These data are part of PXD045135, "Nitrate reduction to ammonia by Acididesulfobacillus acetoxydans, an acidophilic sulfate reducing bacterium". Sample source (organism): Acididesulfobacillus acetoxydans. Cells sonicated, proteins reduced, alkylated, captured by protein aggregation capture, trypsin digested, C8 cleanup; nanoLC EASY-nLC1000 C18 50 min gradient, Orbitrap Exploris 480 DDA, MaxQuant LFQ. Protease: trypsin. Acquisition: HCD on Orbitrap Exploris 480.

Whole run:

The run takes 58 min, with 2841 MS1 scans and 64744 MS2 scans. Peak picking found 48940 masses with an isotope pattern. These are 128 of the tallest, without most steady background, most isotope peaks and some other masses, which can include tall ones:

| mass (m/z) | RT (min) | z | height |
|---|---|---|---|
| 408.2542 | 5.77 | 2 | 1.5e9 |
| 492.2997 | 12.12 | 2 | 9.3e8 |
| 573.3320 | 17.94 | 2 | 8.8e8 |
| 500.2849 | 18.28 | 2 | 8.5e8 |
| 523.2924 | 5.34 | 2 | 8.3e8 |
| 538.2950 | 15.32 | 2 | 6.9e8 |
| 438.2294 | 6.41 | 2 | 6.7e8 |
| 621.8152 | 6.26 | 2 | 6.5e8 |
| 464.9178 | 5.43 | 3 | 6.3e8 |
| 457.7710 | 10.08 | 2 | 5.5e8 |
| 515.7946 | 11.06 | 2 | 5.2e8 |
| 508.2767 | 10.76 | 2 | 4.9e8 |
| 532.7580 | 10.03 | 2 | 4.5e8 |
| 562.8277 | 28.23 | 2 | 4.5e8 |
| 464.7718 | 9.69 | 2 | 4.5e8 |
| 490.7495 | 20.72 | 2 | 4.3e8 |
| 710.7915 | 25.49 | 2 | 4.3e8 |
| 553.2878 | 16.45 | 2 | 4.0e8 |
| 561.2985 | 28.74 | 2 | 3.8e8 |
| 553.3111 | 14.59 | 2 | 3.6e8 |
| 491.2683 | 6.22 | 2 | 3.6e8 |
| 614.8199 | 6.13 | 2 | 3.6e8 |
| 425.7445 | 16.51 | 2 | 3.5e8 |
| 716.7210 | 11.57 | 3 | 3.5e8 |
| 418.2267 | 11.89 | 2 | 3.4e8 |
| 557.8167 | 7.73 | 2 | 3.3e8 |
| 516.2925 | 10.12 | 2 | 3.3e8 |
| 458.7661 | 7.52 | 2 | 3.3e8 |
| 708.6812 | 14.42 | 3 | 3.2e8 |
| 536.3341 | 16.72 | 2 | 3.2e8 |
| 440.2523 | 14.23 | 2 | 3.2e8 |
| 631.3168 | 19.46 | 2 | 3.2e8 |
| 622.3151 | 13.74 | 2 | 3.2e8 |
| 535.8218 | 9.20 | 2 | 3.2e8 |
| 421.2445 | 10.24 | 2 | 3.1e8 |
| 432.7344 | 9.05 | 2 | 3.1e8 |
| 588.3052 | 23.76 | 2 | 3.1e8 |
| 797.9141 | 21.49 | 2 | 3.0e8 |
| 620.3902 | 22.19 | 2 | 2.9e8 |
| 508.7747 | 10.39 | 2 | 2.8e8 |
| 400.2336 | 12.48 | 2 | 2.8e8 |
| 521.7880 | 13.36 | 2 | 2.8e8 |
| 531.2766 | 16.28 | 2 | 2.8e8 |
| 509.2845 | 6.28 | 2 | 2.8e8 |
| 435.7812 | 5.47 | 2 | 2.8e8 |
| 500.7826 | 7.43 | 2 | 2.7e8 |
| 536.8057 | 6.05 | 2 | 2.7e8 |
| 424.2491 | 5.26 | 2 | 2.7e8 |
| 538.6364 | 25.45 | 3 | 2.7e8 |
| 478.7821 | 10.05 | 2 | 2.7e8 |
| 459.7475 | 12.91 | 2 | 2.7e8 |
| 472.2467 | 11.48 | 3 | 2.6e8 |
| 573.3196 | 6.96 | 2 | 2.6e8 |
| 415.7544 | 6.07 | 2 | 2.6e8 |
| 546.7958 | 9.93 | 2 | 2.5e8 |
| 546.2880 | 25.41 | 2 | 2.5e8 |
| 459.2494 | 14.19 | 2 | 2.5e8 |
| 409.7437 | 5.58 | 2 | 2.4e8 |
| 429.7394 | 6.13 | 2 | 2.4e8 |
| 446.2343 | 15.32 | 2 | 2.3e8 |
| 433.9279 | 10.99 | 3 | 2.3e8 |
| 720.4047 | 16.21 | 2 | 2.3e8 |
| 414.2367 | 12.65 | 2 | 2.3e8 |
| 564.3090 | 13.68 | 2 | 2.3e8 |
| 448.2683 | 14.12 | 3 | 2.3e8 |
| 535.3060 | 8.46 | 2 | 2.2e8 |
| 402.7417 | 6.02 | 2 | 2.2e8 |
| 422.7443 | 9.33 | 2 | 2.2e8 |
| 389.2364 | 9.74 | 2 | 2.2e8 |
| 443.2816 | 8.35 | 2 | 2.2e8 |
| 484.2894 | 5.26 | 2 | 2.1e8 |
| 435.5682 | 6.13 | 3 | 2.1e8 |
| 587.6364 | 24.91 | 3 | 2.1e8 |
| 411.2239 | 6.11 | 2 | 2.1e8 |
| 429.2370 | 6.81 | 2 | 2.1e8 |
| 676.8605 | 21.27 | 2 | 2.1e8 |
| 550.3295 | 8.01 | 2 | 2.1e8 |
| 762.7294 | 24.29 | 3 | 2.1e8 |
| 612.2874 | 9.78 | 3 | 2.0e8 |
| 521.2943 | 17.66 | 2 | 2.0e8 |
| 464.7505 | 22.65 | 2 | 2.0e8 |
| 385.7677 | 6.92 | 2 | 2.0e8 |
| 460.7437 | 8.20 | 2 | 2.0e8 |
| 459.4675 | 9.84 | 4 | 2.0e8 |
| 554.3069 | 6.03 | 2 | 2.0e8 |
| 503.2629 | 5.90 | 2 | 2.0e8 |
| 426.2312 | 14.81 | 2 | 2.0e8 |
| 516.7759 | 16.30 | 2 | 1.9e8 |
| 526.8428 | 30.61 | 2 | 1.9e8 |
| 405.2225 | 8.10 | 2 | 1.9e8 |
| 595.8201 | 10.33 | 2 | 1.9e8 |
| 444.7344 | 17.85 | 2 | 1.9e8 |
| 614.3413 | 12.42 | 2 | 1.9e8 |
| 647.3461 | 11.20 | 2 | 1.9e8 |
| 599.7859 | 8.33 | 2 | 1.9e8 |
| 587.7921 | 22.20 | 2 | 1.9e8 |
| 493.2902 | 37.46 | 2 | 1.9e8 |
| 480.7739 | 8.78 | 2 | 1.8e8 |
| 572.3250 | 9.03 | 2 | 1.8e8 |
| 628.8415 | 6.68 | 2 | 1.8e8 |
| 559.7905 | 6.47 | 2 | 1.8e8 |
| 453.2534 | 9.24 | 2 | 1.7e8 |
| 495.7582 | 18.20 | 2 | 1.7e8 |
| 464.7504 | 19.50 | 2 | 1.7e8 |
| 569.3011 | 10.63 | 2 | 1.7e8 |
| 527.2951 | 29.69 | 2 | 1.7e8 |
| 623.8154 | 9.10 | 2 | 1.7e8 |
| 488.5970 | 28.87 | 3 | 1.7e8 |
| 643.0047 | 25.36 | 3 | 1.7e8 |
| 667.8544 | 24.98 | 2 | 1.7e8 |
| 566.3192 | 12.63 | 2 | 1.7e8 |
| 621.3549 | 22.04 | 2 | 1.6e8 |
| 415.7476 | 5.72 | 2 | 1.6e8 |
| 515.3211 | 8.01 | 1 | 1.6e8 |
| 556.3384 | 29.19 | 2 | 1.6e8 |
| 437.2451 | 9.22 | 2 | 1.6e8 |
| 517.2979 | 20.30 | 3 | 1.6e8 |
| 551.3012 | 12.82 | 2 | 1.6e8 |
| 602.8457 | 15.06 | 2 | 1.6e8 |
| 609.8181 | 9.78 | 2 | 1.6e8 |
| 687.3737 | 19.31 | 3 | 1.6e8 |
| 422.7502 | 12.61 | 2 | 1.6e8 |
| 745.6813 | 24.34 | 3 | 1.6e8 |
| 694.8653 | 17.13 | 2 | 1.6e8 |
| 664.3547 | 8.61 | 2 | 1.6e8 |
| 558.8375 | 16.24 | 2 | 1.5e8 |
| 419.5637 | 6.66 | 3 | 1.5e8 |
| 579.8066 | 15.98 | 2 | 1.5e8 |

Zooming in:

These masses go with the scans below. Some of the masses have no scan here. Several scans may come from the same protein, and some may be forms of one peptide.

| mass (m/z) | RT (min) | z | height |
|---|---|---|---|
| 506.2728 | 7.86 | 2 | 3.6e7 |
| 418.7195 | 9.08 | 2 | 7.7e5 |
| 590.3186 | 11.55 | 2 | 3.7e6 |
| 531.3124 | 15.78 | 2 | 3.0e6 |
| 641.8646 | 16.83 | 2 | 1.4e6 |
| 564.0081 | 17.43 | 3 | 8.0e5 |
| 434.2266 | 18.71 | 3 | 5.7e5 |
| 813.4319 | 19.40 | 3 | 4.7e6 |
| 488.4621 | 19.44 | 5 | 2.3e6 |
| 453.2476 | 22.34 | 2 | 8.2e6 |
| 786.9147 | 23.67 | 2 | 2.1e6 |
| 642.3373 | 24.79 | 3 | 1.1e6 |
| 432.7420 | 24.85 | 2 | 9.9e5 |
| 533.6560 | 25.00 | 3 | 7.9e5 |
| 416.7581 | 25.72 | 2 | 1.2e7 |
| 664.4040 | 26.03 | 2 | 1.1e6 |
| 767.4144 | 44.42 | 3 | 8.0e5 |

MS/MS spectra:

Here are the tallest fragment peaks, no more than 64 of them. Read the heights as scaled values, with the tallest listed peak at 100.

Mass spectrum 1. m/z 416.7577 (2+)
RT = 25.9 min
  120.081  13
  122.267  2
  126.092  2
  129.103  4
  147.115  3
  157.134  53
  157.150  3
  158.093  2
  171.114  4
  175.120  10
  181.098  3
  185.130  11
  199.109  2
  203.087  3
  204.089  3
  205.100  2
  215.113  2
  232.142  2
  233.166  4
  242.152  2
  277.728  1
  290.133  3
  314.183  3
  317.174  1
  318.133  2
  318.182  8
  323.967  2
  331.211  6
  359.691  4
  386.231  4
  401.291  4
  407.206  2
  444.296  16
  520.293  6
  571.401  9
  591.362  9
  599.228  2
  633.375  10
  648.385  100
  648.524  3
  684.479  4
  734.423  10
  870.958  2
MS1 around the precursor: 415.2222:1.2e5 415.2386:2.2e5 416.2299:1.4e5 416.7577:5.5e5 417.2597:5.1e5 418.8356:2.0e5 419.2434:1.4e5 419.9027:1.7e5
Interpreted peaks:
120.081  imm F
157.134  a2
158.093  y1-NH3
171.114  int(IG)
175.120  y1
185.130  b2
205.100  int(GF)
215.113  y2-NH3
232.142  y2
242.152  b3
314.183  y3-NH3
318.182  int(IGF)
331.211  y3
444.296  y4
591.362  y5
648.385  y6
Assignment: AIGFLVGR [confident]
Source protein: Aspartyl/glutamyl-tRNA(Asn/Gln) amidotransferase subunit B (gatB, A0A8S0WQ50)

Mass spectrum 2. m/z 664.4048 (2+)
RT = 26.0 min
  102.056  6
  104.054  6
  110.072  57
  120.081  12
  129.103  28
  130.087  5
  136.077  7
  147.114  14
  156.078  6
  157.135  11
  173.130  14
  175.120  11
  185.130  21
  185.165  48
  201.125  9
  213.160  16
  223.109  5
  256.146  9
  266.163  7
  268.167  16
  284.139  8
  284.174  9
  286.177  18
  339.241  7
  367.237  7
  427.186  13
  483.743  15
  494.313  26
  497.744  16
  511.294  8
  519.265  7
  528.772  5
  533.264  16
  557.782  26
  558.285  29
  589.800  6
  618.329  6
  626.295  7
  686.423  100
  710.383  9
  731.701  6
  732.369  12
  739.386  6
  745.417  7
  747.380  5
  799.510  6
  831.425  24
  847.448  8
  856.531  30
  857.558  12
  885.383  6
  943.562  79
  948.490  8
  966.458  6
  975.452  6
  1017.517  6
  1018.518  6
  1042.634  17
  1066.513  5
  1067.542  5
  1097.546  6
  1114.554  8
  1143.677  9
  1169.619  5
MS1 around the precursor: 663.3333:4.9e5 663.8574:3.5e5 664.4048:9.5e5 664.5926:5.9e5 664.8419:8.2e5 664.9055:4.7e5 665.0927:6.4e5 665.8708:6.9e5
Interpreted peaks:
157.135  a2
175.120  y1
185.130  b2
268.167  b3-H2O
286.177  b3
367.237  b4-H2O
511.294  b6-H2O
686.423  y6
799.510  y7
856.531  y8
943.562  y9
1042.634  y10
1143.677  y11
Assignment: LATVSGIPLTTVR [confident]
Source protein: Arabinose metabolism transcriptional repressor (DEACI_1448, A0A8S0Y2H1)

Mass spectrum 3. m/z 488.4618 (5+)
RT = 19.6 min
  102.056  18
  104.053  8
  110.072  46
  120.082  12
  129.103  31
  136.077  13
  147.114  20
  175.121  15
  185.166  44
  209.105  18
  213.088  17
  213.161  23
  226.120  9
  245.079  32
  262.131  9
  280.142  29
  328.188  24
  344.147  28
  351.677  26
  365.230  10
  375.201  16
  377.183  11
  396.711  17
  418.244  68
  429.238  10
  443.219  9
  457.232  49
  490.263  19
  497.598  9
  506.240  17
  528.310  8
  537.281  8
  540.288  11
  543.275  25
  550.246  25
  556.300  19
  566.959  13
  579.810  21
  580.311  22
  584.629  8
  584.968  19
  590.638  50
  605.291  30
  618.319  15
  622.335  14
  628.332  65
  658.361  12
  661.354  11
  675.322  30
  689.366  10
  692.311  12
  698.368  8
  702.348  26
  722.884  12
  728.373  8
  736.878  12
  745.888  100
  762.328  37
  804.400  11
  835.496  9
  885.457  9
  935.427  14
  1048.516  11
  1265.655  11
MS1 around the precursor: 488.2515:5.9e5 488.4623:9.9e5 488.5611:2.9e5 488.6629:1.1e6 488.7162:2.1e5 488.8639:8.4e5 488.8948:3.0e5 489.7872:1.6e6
Interpreted peaks:
102.056  imm E
110.072  imm H
120.082  imm F
129.103  y1-H2O
147.114  y1
185.166  a2
209.105  int(AH)
213.161  b2
226.120  int(PQ)
245.079  int(DE)
280.142  int(AAH)
328.188  b3
344.147  int(VDE)
418.244  y7^2+
429.238  a4
443.219  int(VDEV)
457.232  b4
497.598  y13^3+
543.275  y14^3+
556.300  b5
566.959  y15^3+
590.638  y16^3+
628.332  y17^3+
661.354  y18^3+
736.878  y13-H2O^2+
745.888  y13^2+
885.457  y16^2+
1265.655  y11
Assignment: IVDEVLAAHPQSVEDFRAGKEK [confident]
Source protein: Aspartyl/glutamyl-tRNA(Asn/Gln) amidotransferase subunit B (gatB, A0A8S0WQ50)

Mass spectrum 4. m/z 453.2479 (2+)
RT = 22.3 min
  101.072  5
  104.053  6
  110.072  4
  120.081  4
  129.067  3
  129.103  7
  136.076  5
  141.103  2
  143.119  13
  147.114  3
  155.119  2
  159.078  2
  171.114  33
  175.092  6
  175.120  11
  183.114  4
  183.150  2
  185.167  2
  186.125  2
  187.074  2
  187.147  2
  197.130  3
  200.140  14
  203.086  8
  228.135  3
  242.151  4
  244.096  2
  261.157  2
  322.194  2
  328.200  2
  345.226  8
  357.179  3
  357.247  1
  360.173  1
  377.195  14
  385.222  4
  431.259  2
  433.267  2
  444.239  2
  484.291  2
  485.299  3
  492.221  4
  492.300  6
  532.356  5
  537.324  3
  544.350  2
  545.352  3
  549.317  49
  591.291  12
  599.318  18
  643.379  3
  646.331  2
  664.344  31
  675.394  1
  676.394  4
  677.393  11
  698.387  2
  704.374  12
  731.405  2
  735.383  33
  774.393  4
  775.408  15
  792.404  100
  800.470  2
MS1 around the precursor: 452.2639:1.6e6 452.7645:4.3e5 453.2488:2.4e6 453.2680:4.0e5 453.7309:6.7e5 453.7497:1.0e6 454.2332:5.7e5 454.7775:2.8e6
Interpreted peaks:
101.072  int(GA-CO)
120.081  imm F
129.067  int(GA)
143.119  a2
159.078  int(AD-CO)
171.114  b2
175.120  y1
187.074  int(AD)
242.151  b3
244.096  int(GAD)
328.200  y3-NH3
345.226  y3
357.179  b4
444.239  precursor-H2O^2+
492.300  y4
549.317  y5
646.331  y6-H2O
664.344  y6
735.383  y7
774.393  y8-H2O
792.404  y8
Assignment: LGADGFGIR [confident]
Source protein: Aspartyl/glutamyl-tRNA(Asn/Gln) amidotransferase subunit B (gatB, A0A8S0WQ50)

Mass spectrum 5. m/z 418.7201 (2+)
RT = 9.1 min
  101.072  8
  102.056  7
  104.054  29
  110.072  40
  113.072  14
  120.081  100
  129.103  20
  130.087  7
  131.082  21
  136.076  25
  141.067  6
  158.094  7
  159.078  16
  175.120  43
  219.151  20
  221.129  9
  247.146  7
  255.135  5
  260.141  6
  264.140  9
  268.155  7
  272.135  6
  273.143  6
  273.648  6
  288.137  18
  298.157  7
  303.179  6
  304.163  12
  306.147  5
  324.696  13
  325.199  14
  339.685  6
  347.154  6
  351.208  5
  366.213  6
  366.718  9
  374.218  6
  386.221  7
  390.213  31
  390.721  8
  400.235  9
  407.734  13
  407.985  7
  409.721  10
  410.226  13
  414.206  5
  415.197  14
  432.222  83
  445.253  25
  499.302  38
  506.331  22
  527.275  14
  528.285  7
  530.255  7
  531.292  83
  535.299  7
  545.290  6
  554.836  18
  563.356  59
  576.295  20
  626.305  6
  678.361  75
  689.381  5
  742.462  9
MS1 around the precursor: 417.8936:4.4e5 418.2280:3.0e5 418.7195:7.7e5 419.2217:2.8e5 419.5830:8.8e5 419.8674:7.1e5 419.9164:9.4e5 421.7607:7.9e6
Interpreted peaks:
101.072  imm Q
102.056  imm E
120.081  imm F
131.082  a2
141.067  b2-H2O
158.094  y1-NH3
159.078  b2
175.120  y1
219.151  int(FV-CO)
247.146  int(FV)
288.137  b3-H2O
304.163  y2
306.147  b3
339.685  y5^2+
390.213  y6^2+
415.197  y3-NH3
432.222  y3
531.292  y4
678.361  y5
Assignment: GTFVQER [confident]
Source protein: Arabinose metabolism transcriptional repressor (DEACI_1448, A0A8S0Y2H1)
Another precursor seems to contribute: RDKYLMAQAR, charge 3, m/z 417.89; its peaks: b2 272.135, y3 374.218, b3 400.235, y4 445.253, y5 576.295, y6 689.381

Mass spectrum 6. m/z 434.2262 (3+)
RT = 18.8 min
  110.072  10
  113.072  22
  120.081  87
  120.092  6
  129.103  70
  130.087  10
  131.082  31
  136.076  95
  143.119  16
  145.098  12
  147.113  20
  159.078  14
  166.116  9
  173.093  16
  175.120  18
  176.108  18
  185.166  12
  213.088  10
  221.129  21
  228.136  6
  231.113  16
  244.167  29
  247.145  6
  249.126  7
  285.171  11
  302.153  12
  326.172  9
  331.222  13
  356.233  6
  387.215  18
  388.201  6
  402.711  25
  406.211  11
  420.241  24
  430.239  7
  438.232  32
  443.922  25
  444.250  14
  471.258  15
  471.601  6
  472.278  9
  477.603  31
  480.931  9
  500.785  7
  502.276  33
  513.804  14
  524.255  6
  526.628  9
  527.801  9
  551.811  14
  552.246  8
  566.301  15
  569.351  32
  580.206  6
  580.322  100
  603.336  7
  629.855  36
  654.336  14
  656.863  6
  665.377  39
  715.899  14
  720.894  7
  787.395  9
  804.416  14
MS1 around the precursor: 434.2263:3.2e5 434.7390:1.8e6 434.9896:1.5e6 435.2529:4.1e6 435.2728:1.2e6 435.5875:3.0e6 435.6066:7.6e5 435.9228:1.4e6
Interpreted peaks:
113.072  b2-H2O^2+
129.103  y1-H2O
130.087  y1-NH3
136.076  imm Y
147.113  y1
244.167  y2
285.171  y5^2+
388.201  b3-H2O
406.211  b3
472.278  y4
552.246  b4-NH3
Assignment: KNYYYPDLPK [confident]
Source protein: Aspartyl/glutamyl-tRNA(Asn/Gln) amidotransferase subunit B (gatB, A0A8S0WQ50)

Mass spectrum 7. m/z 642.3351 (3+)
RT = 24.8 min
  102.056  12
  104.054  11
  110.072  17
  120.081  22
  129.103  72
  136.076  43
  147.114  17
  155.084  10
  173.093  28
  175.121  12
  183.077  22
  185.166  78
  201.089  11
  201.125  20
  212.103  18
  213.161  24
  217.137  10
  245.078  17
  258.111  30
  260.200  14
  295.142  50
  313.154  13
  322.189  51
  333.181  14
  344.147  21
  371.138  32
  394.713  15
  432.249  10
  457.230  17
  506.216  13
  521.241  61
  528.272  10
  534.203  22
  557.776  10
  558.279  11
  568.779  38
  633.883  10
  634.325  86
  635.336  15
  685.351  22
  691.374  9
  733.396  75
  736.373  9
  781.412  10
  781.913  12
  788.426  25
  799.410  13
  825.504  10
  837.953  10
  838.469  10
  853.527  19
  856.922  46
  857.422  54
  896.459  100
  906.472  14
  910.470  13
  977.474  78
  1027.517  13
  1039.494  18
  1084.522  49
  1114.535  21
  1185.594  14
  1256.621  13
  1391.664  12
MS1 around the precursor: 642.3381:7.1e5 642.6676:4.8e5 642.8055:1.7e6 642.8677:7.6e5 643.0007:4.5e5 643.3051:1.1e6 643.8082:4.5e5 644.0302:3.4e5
Interpreted peaks:
102.056  imm E
110.072  imm H
120.081  imm F
175.121  y1
185.166  a2
213.161  b2
295.142  int(PQS-H2O)
313.154  int(PQS)
322.189  y2
344.147  int(VDE)
457.230  b4
557.776  y9^2+
558.279  y9^2+ isotope
685.351  y12^2+
736.373  b14-NH3^2+
799.410  y14^2+
856.922  y15^2+
857.422  y15^2+ isotope
977.474  y8
1114.535  y9
1256.621  y11
Assignment: IVDEVLAAHPQSVEDFR [confident]
Source protein: Aspartyl/glutamyl-tRNA(Asn/Gln) amidotransferase subunit B (gatB, A0A8S0WQ50)

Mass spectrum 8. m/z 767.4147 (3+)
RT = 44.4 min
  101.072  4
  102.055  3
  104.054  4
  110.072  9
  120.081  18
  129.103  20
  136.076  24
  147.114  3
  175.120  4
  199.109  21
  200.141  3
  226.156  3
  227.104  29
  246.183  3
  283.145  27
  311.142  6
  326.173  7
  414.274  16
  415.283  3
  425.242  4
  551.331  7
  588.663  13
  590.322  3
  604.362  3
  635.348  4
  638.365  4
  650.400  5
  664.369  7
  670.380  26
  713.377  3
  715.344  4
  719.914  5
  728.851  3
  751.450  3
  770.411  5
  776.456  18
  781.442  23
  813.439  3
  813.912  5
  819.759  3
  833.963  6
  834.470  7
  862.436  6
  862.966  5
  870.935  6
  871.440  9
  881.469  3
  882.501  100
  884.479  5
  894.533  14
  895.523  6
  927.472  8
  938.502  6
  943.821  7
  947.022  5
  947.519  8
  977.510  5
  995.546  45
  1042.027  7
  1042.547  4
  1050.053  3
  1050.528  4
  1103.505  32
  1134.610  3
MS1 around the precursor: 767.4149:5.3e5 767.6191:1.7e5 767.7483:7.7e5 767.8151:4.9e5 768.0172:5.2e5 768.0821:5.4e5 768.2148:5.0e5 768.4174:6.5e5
Interpreted peaks:
102.055  imm E
120.081  imm F
136.076  imm Y
175.120  y1
199.109  int(PE-CO)
227.104  int(PE)
283.145  a2
311.142  b2
326.173  int(PDL)
425.242  int(PDLV)
670.380  y11^2+
719.914  y12^2+
776.456  y13^2+
833.963  y14^2+
834.470  y14^2+ isotope
882.501  y15^2+
938.502  y16-NH3^2+
947.022  y16^2+
947.519  y16^2+ isotope
995.546  y17^2+
Assignment: YFPEPDLVPLVIGRDWVER [probable]
Source protein: Aspartyl/glutamyl-tRNA(Asn/Gln) amidotransferase subunit B (gatB, A0A8S0WQ50)
Another precursor seems to contribute: SGGERIDATTDPKGAVANLVEKVFQENIIMVHPAVK, charge 5, m/z 767.61; its peaks: y1 147.114, y2 246.183, y4 414.274, y5 551.331, y6 650.400, b7 715.344, y7 781.442, y8 894.533, b11 1103.505

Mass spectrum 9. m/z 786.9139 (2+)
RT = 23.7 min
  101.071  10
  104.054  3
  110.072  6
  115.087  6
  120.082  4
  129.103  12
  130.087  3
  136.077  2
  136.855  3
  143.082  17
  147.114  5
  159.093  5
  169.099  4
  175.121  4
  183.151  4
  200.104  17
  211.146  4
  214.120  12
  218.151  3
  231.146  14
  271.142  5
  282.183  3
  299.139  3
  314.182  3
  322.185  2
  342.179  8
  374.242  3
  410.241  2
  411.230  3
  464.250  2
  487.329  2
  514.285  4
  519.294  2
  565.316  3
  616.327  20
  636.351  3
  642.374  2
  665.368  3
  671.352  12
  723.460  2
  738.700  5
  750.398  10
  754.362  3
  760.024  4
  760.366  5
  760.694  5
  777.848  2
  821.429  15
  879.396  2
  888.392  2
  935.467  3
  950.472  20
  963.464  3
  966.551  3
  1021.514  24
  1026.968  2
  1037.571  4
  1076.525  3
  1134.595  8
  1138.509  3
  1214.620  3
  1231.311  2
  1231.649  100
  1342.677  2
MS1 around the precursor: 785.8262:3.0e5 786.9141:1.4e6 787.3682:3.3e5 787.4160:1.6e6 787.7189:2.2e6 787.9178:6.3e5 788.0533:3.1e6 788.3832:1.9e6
Interpreted peaks:
101.071  imm Q
115.087  a2
120.082  imm F
143.082  b2
175.121  y1
183.151  int(PL-CO)
200.104  int(AQ)
211.146  int(PL)
214.120  b3
271.142  int(AAQ)
282.183  int(PLA)
314.182  a4
322.185  y2
342.179  b4
410.241  int(AQPL)
565.316  y5
616.327  y12^2+
636.351  y6
671.352  y13-H2O^2+
750.398  y7
821.429  y8
950.472  y9
1021.514  y10
1134.595  y11
1214.620  y12-NH3
1231.649  y12
1342.677  y13-NH3
Assignment: AAAQPLAEANAGSVFR [confident]
Source protein: UDP-N-acetylenolpyruvoylglucosamine reductase (murB, A0A8S0XCW5)

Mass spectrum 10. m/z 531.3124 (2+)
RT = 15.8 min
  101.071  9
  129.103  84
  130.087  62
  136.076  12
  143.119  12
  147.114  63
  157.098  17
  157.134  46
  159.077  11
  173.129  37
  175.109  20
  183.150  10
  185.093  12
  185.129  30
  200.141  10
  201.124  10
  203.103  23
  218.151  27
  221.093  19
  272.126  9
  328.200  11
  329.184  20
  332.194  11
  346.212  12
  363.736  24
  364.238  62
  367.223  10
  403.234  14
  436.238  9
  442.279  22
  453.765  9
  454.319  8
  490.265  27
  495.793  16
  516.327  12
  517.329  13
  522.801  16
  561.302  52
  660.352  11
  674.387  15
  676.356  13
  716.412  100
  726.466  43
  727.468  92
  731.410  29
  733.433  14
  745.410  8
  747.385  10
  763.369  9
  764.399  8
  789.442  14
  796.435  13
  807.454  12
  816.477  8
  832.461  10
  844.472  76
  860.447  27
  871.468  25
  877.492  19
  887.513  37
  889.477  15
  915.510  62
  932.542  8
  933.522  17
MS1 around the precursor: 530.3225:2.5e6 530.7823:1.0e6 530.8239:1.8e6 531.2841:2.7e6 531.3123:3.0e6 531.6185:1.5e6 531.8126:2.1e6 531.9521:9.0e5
Interpreted peaks:
101.071  imm Q
129.103  y1-H2O
130.087  y1-NH3
147.114  y1
157.134  a2
185.129  b2
200.141  y2-H2O
201.124  y2-NH3
218.151  y2
328.200  y3-H2O
329.184  y3-NH3
346.212  y3
454.319  b4
495.793  y8^2+
522.801  precursor-NH3^2+
716.412  b6
747.385  y6-NH3
816.477  a7
844.472  b7
877.492  y7
887.513  a8
915.510  b8
Assignment: ALIRFDQAK [confident]
Source protein: Aspartyl/glutamyl-tRNA(Asn/Gln) amidotransferase subunit B (gatB, A0A8S0WQ50)

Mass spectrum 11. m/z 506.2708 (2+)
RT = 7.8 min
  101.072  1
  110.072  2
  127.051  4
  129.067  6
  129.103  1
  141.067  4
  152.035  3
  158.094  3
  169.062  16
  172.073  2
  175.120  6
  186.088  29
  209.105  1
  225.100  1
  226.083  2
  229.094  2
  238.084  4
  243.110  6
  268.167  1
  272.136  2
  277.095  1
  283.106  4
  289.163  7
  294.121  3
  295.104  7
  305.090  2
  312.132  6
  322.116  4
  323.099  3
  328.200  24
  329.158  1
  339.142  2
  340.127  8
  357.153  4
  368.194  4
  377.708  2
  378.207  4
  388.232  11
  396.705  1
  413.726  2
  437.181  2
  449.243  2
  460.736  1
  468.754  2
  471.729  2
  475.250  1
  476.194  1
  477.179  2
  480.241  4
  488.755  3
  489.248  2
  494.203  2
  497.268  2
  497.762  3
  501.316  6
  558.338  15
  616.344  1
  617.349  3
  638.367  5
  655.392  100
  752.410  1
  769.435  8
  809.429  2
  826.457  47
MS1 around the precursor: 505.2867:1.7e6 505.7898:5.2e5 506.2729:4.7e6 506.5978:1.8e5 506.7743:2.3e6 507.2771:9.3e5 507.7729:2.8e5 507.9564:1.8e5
Interpreted peaks:
101.072  imm Q
158.094  a2
169.062  b2-NH3
172.073  int(GN)
175.120  y1
186.088  b2
225.100  b3-H2O
226.083  b3-NH3
243.110  b3
268.167  int(PGL)
272.136  y2-NH3
289.163  y2
328.200  y6^2+
329.158  a4
339.142  b4-H2O
340.127  b4-NH3
357.153  b4
388.232  y3
437.181  b5-NH3
494.203  b6-NH3
497.268  precursor-H2O^2+
497.762  precursor-NH3^2+
501.316  y4
558.338  y5
638.367  y6-NH3
655.392  y6
752.410  y7-NH3
769.435  y7
809.429  y8-NH3
826.457  y8
Assignment: GQGNPGLVNR [confident]
Source protein: Aspartyl/glutamyl-tRNA(Asn/Gln) amidotransferase subunit B (gatB, A0A8S0WQ50)

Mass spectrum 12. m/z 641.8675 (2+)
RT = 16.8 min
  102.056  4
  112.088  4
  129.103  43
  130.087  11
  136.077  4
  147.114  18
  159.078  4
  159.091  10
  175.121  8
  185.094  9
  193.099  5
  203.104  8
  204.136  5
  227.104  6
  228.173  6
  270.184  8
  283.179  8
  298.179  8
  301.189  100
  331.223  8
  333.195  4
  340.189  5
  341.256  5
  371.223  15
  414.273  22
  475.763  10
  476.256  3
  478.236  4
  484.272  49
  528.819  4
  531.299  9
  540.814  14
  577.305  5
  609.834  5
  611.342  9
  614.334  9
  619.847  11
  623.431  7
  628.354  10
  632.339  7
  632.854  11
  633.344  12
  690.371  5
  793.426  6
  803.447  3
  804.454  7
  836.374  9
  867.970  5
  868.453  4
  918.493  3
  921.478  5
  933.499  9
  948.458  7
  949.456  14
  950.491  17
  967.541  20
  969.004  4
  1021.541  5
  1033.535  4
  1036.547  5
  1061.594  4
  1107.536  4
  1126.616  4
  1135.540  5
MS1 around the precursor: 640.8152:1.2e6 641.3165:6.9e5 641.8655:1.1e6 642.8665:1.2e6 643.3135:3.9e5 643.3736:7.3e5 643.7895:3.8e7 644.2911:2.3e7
Interpreted peaks:
102.056  imm E
112.088  imm R-NH3
175.121  y1
185.094  b2-H2O
203.104  b2
298.179  b3-H2O
331.223  y2
340.189  int(LPE)
371.223  y6^2+
475.763  y8-NH3^2+
484.272  y8^2+
531.299  y4
540.814  y9^2+
628.354  y5
632.854  precursor-H2O^2+
633.344  precursor-NH3^2+
950.491  y8-NH3
967.541  y8
Assignment: TTLPELPAERR [confident]
Source protein: Aspartyl/glutamyl-tRNA(Asn/Gln) amidotransferase subunit B (gatB, A0A8S0WQ50)

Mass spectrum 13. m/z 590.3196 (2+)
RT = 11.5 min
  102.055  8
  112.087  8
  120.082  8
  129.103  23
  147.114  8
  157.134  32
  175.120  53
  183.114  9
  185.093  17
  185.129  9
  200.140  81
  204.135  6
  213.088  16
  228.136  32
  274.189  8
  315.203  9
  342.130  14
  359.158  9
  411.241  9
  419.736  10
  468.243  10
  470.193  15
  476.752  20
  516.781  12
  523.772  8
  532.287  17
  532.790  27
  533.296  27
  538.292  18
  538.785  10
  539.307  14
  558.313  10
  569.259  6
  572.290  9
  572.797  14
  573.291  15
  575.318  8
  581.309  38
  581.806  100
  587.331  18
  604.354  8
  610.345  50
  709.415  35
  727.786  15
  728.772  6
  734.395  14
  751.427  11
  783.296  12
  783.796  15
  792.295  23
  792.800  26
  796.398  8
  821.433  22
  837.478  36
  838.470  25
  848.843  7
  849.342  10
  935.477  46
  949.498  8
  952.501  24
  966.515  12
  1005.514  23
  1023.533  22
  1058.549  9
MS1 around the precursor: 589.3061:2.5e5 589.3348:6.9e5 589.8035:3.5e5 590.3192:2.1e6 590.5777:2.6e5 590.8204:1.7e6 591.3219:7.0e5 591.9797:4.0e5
Interpreted peaks:
112.087  imm R-NH3
120.082  imm F
175.120  y1
200.140  a2
228.136  b2
419.736  y7^2+
468.243  y8-NH3^2+
476.752  y8^2+
533.296  y9^2+
581.309  precursor-H2O^2+
581.806  precursor-NH3^2+
587.331  y5-NH3
604.354  y5
734.395  y6-NH3
751.427  y6
821.433  y7-NH3
935.477  y8-NH3
952.501  y8
1005.514  b9
Assignment: NLNSFSSVRR [confident]
Source protein: Aspartyl/glutamyl-tRNA(Asn/Gln) amidotransferase subunit B (gatB, A0A8S0WQ50)

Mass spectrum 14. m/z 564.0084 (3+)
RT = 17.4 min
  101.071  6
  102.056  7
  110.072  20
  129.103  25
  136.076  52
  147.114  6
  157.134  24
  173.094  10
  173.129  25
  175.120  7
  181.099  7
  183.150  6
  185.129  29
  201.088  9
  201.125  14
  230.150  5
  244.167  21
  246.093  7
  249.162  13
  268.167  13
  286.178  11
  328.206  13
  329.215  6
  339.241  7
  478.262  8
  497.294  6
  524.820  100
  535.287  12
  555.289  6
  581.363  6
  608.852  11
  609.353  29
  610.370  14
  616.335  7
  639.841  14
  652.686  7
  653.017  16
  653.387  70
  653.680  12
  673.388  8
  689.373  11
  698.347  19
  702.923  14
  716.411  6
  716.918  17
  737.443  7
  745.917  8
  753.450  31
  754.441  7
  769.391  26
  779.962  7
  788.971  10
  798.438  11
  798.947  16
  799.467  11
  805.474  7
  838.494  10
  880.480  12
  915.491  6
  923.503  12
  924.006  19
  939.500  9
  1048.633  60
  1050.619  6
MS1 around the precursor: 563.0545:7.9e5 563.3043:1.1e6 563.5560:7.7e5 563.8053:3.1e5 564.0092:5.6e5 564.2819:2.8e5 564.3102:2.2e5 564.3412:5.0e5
Against scan 2, this peptide measures about 362.21 Da heavier. Recurring here: scan 2's b2 and b3. Moved by the same mass: scan 2's y6 to 1048.633 (y9 here).
Interpreted peaks:
110.072  imm H
129.103  y1-H2O
147.114  y1
157.134  a2
173.094  int(AT)
173.129  int(TV-CO)
185.129  b2
201.125  int(TV)
244.167  y2
268.167  b3-H2O
286.178  b3
524.820  y9^2+
581.363  y10^2+
653.387  y12^2+
702.923  y13^2+
737.443  y6
753.450  y14^2+
779.962  y15-H2O^2+
788.971  y15^2+
838.494  y7
1048.633  y9
Assignment: LATVSGIPLTTVRHPK [confident]
Source protein: Arabinose metabolism transcriptional repressor (DEACI_1448, A0A8S0Y2H1)
Another precursor seems to contribute: GMGLAYATSTR, charge 2, m/z 564.28; its peaks: y1 175.120, b3 246.093, y5 535.287, y6 698.347, y7 769.391, y9 939.500

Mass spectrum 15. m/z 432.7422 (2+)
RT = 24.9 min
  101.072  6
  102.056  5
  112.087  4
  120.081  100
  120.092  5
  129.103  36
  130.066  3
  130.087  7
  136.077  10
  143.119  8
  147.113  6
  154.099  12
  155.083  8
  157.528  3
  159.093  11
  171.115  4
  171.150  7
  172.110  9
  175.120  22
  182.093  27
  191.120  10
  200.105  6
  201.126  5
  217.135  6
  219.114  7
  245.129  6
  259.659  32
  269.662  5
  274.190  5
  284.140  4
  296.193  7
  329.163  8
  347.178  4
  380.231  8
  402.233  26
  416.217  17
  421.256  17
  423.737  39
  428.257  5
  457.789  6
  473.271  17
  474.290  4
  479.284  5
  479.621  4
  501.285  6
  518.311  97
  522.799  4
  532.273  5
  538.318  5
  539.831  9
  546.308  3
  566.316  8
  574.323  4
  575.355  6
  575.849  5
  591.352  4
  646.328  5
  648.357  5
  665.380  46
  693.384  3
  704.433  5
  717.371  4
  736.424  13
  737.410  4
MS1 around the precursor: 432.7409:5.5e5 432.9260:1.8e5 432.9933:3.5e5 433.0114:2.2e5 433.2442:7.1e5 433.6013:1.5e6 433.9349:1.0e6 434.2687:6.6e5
Interpreted peaks:
101.072  a1
112.087  imm R-NH3
120.081  imm F
172.110  a2
175.120  y1
182.093  b2-H2O
191.120  int(AF-CO)
200.105  b2
217.135  int(FP-CO)
219.114  int(AF)
245.129  int(FP)
259.659  y4^2+
274.190  y2
329.163  b3-H2O
347.178  b3
421.256  y3
423.737  precursor-H2O^2+
501.285  y4-NH3
518.311  y4
648.357  y5-NH3
665.380  y5
736.424  y6
Assignment: QAFPFVR [confident]
Source protein: RNA polymerase sigma factor 54 interaction domain protein (DEACI_0794, A0A8S0Y038)

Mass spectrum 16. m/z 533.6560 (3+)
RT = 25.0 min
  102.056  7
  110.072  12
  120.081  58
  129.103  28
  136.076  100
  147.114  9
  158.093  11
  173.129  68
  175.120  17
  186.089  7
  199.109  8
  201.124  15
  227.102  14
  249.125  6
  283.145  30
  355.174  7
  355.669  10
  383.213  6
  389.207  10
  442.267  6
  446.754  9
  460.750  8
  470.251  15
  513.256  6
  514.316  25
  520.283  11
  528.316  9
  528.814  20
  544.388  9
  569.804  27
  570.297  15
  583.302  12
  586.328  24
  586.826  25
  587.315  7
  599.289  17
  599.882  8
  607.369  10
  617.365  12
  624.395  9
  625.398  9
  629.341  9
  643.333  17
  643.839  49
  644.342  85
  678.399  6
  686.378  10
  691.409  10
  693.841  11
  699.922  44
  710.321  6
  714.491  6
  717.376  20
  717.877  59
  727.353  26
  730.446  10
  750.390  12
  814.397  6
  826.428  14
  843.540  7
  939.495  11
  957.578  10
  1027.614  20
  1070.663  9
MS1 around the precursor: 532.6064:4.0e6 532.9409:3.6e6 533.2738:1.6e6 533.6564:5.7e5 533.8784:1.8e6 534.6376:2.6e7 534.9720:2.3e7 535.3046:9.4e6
Interpreted peaks:
102.056  imm E
129.103  y1-H2O
147.114  y1
173.129  a2
201.124  b2
599.882  y10^2+
617.365  y5
691.409  y12-NH3^2+
699.922  y12^2+
730.446  y6
843.540  y7
957.578  y8
1070.663  y9
Assignment: SLAEKLNLLENKVK [confident]
Source protein: RNA polymerase sigma factor 54 interaction domain protein (DEACI_0794, A0A8S0Y038)
Another precursor seems to contribute: IGAGHLHPHFAFVDPELVQESHAR, charge 5, m/z 533.68; its peaks: y1 175.120, y4 470.251, y5 599.289, b7 686.378, y6 727.353

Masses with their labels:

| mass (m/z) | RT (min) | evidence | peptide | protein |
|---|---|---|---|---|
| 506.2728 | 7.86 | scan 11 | GQGNPGLVNR | gatB |
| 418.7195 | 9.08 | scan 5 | GTFVQER | Arabinose metabolism transcriptional repressor (A0A8S0Y2H1) |
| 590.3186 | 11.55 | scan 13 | NLNSFSSVRR | gatB |
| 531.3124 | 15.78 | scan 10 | ALIRFDQAK | gatB |
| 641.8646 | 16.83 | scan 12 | TTLPELPAERR | gatB |
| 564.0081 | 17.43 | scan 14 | LATVSGIPLTTVRHPK | Arabinose metabolism transcriptional repressor (A0A8S0Y2H1) |
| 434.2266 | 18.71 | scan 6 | KNYYYPDLPK | gatB |
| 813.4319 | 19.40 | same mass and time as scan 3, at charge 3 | IVDEVLAAHPQSVEDFRAGKEK | gatB |
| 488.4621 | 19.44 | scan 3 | IVDEVLAAHPQSVEDFRAGKEK | gatB |
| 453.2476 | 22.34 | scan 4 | LGADGFGIR | gatB |
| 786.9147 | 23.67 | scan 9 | AAAQPLAEANAGSVFR | murB |
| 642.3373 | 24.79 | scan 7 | IVDEVLAAHPQSVEDFR | gatB |
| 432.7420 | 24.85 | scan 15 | QAFPFVR | RNA polymerase sigma factor 54 interaction domain protein (A0A8S0Y038) |
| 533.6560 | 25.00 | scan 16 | SLAEKLNLLENKVK | RNA polymerase sigma factor 54 interaction domain protein (A0A8S0Y038) |
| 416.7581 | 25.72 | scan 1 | AIGFLVGR | gatB |
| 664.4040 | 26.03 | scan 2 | LATVSGIPLTTVR | Arabinose metabolism transcriptional repressor (A0A8S0Y2H1) |
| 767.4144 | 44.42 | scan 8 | YFPEPDLVPLVIGRDWVER | gatB |

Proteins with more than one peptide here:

- Scans 1, 3, 4, 6, 7, 8, 10, 11, 12 and 13: 10 peptides of Aspartyl/glutamyl-tRNA(Asn/Gln) amidotransferase subunit B (gatB, A0A8S0WQ50). These scans cover residues 83-92, 210-218, 223-232, 279-297, 300-310, 339-347, 430-459 and 466-475 of its 482 residues.
- Scans 2, 5 and 14: 3 peptides of Arabinose metabolism transcriptional repressor (DEACI_1448, A0A8S0Y2H1). These scans cover residues 89-95 and 333-348 of its 399 residues.
- Scans 15 and 16: 2 peptides of RNA polymerase sigma factor 54 interaction domain protein (DEACI_0794, A0A8S0Y038). These scans cover residues 253-266 and 337-343 of its 598 residues.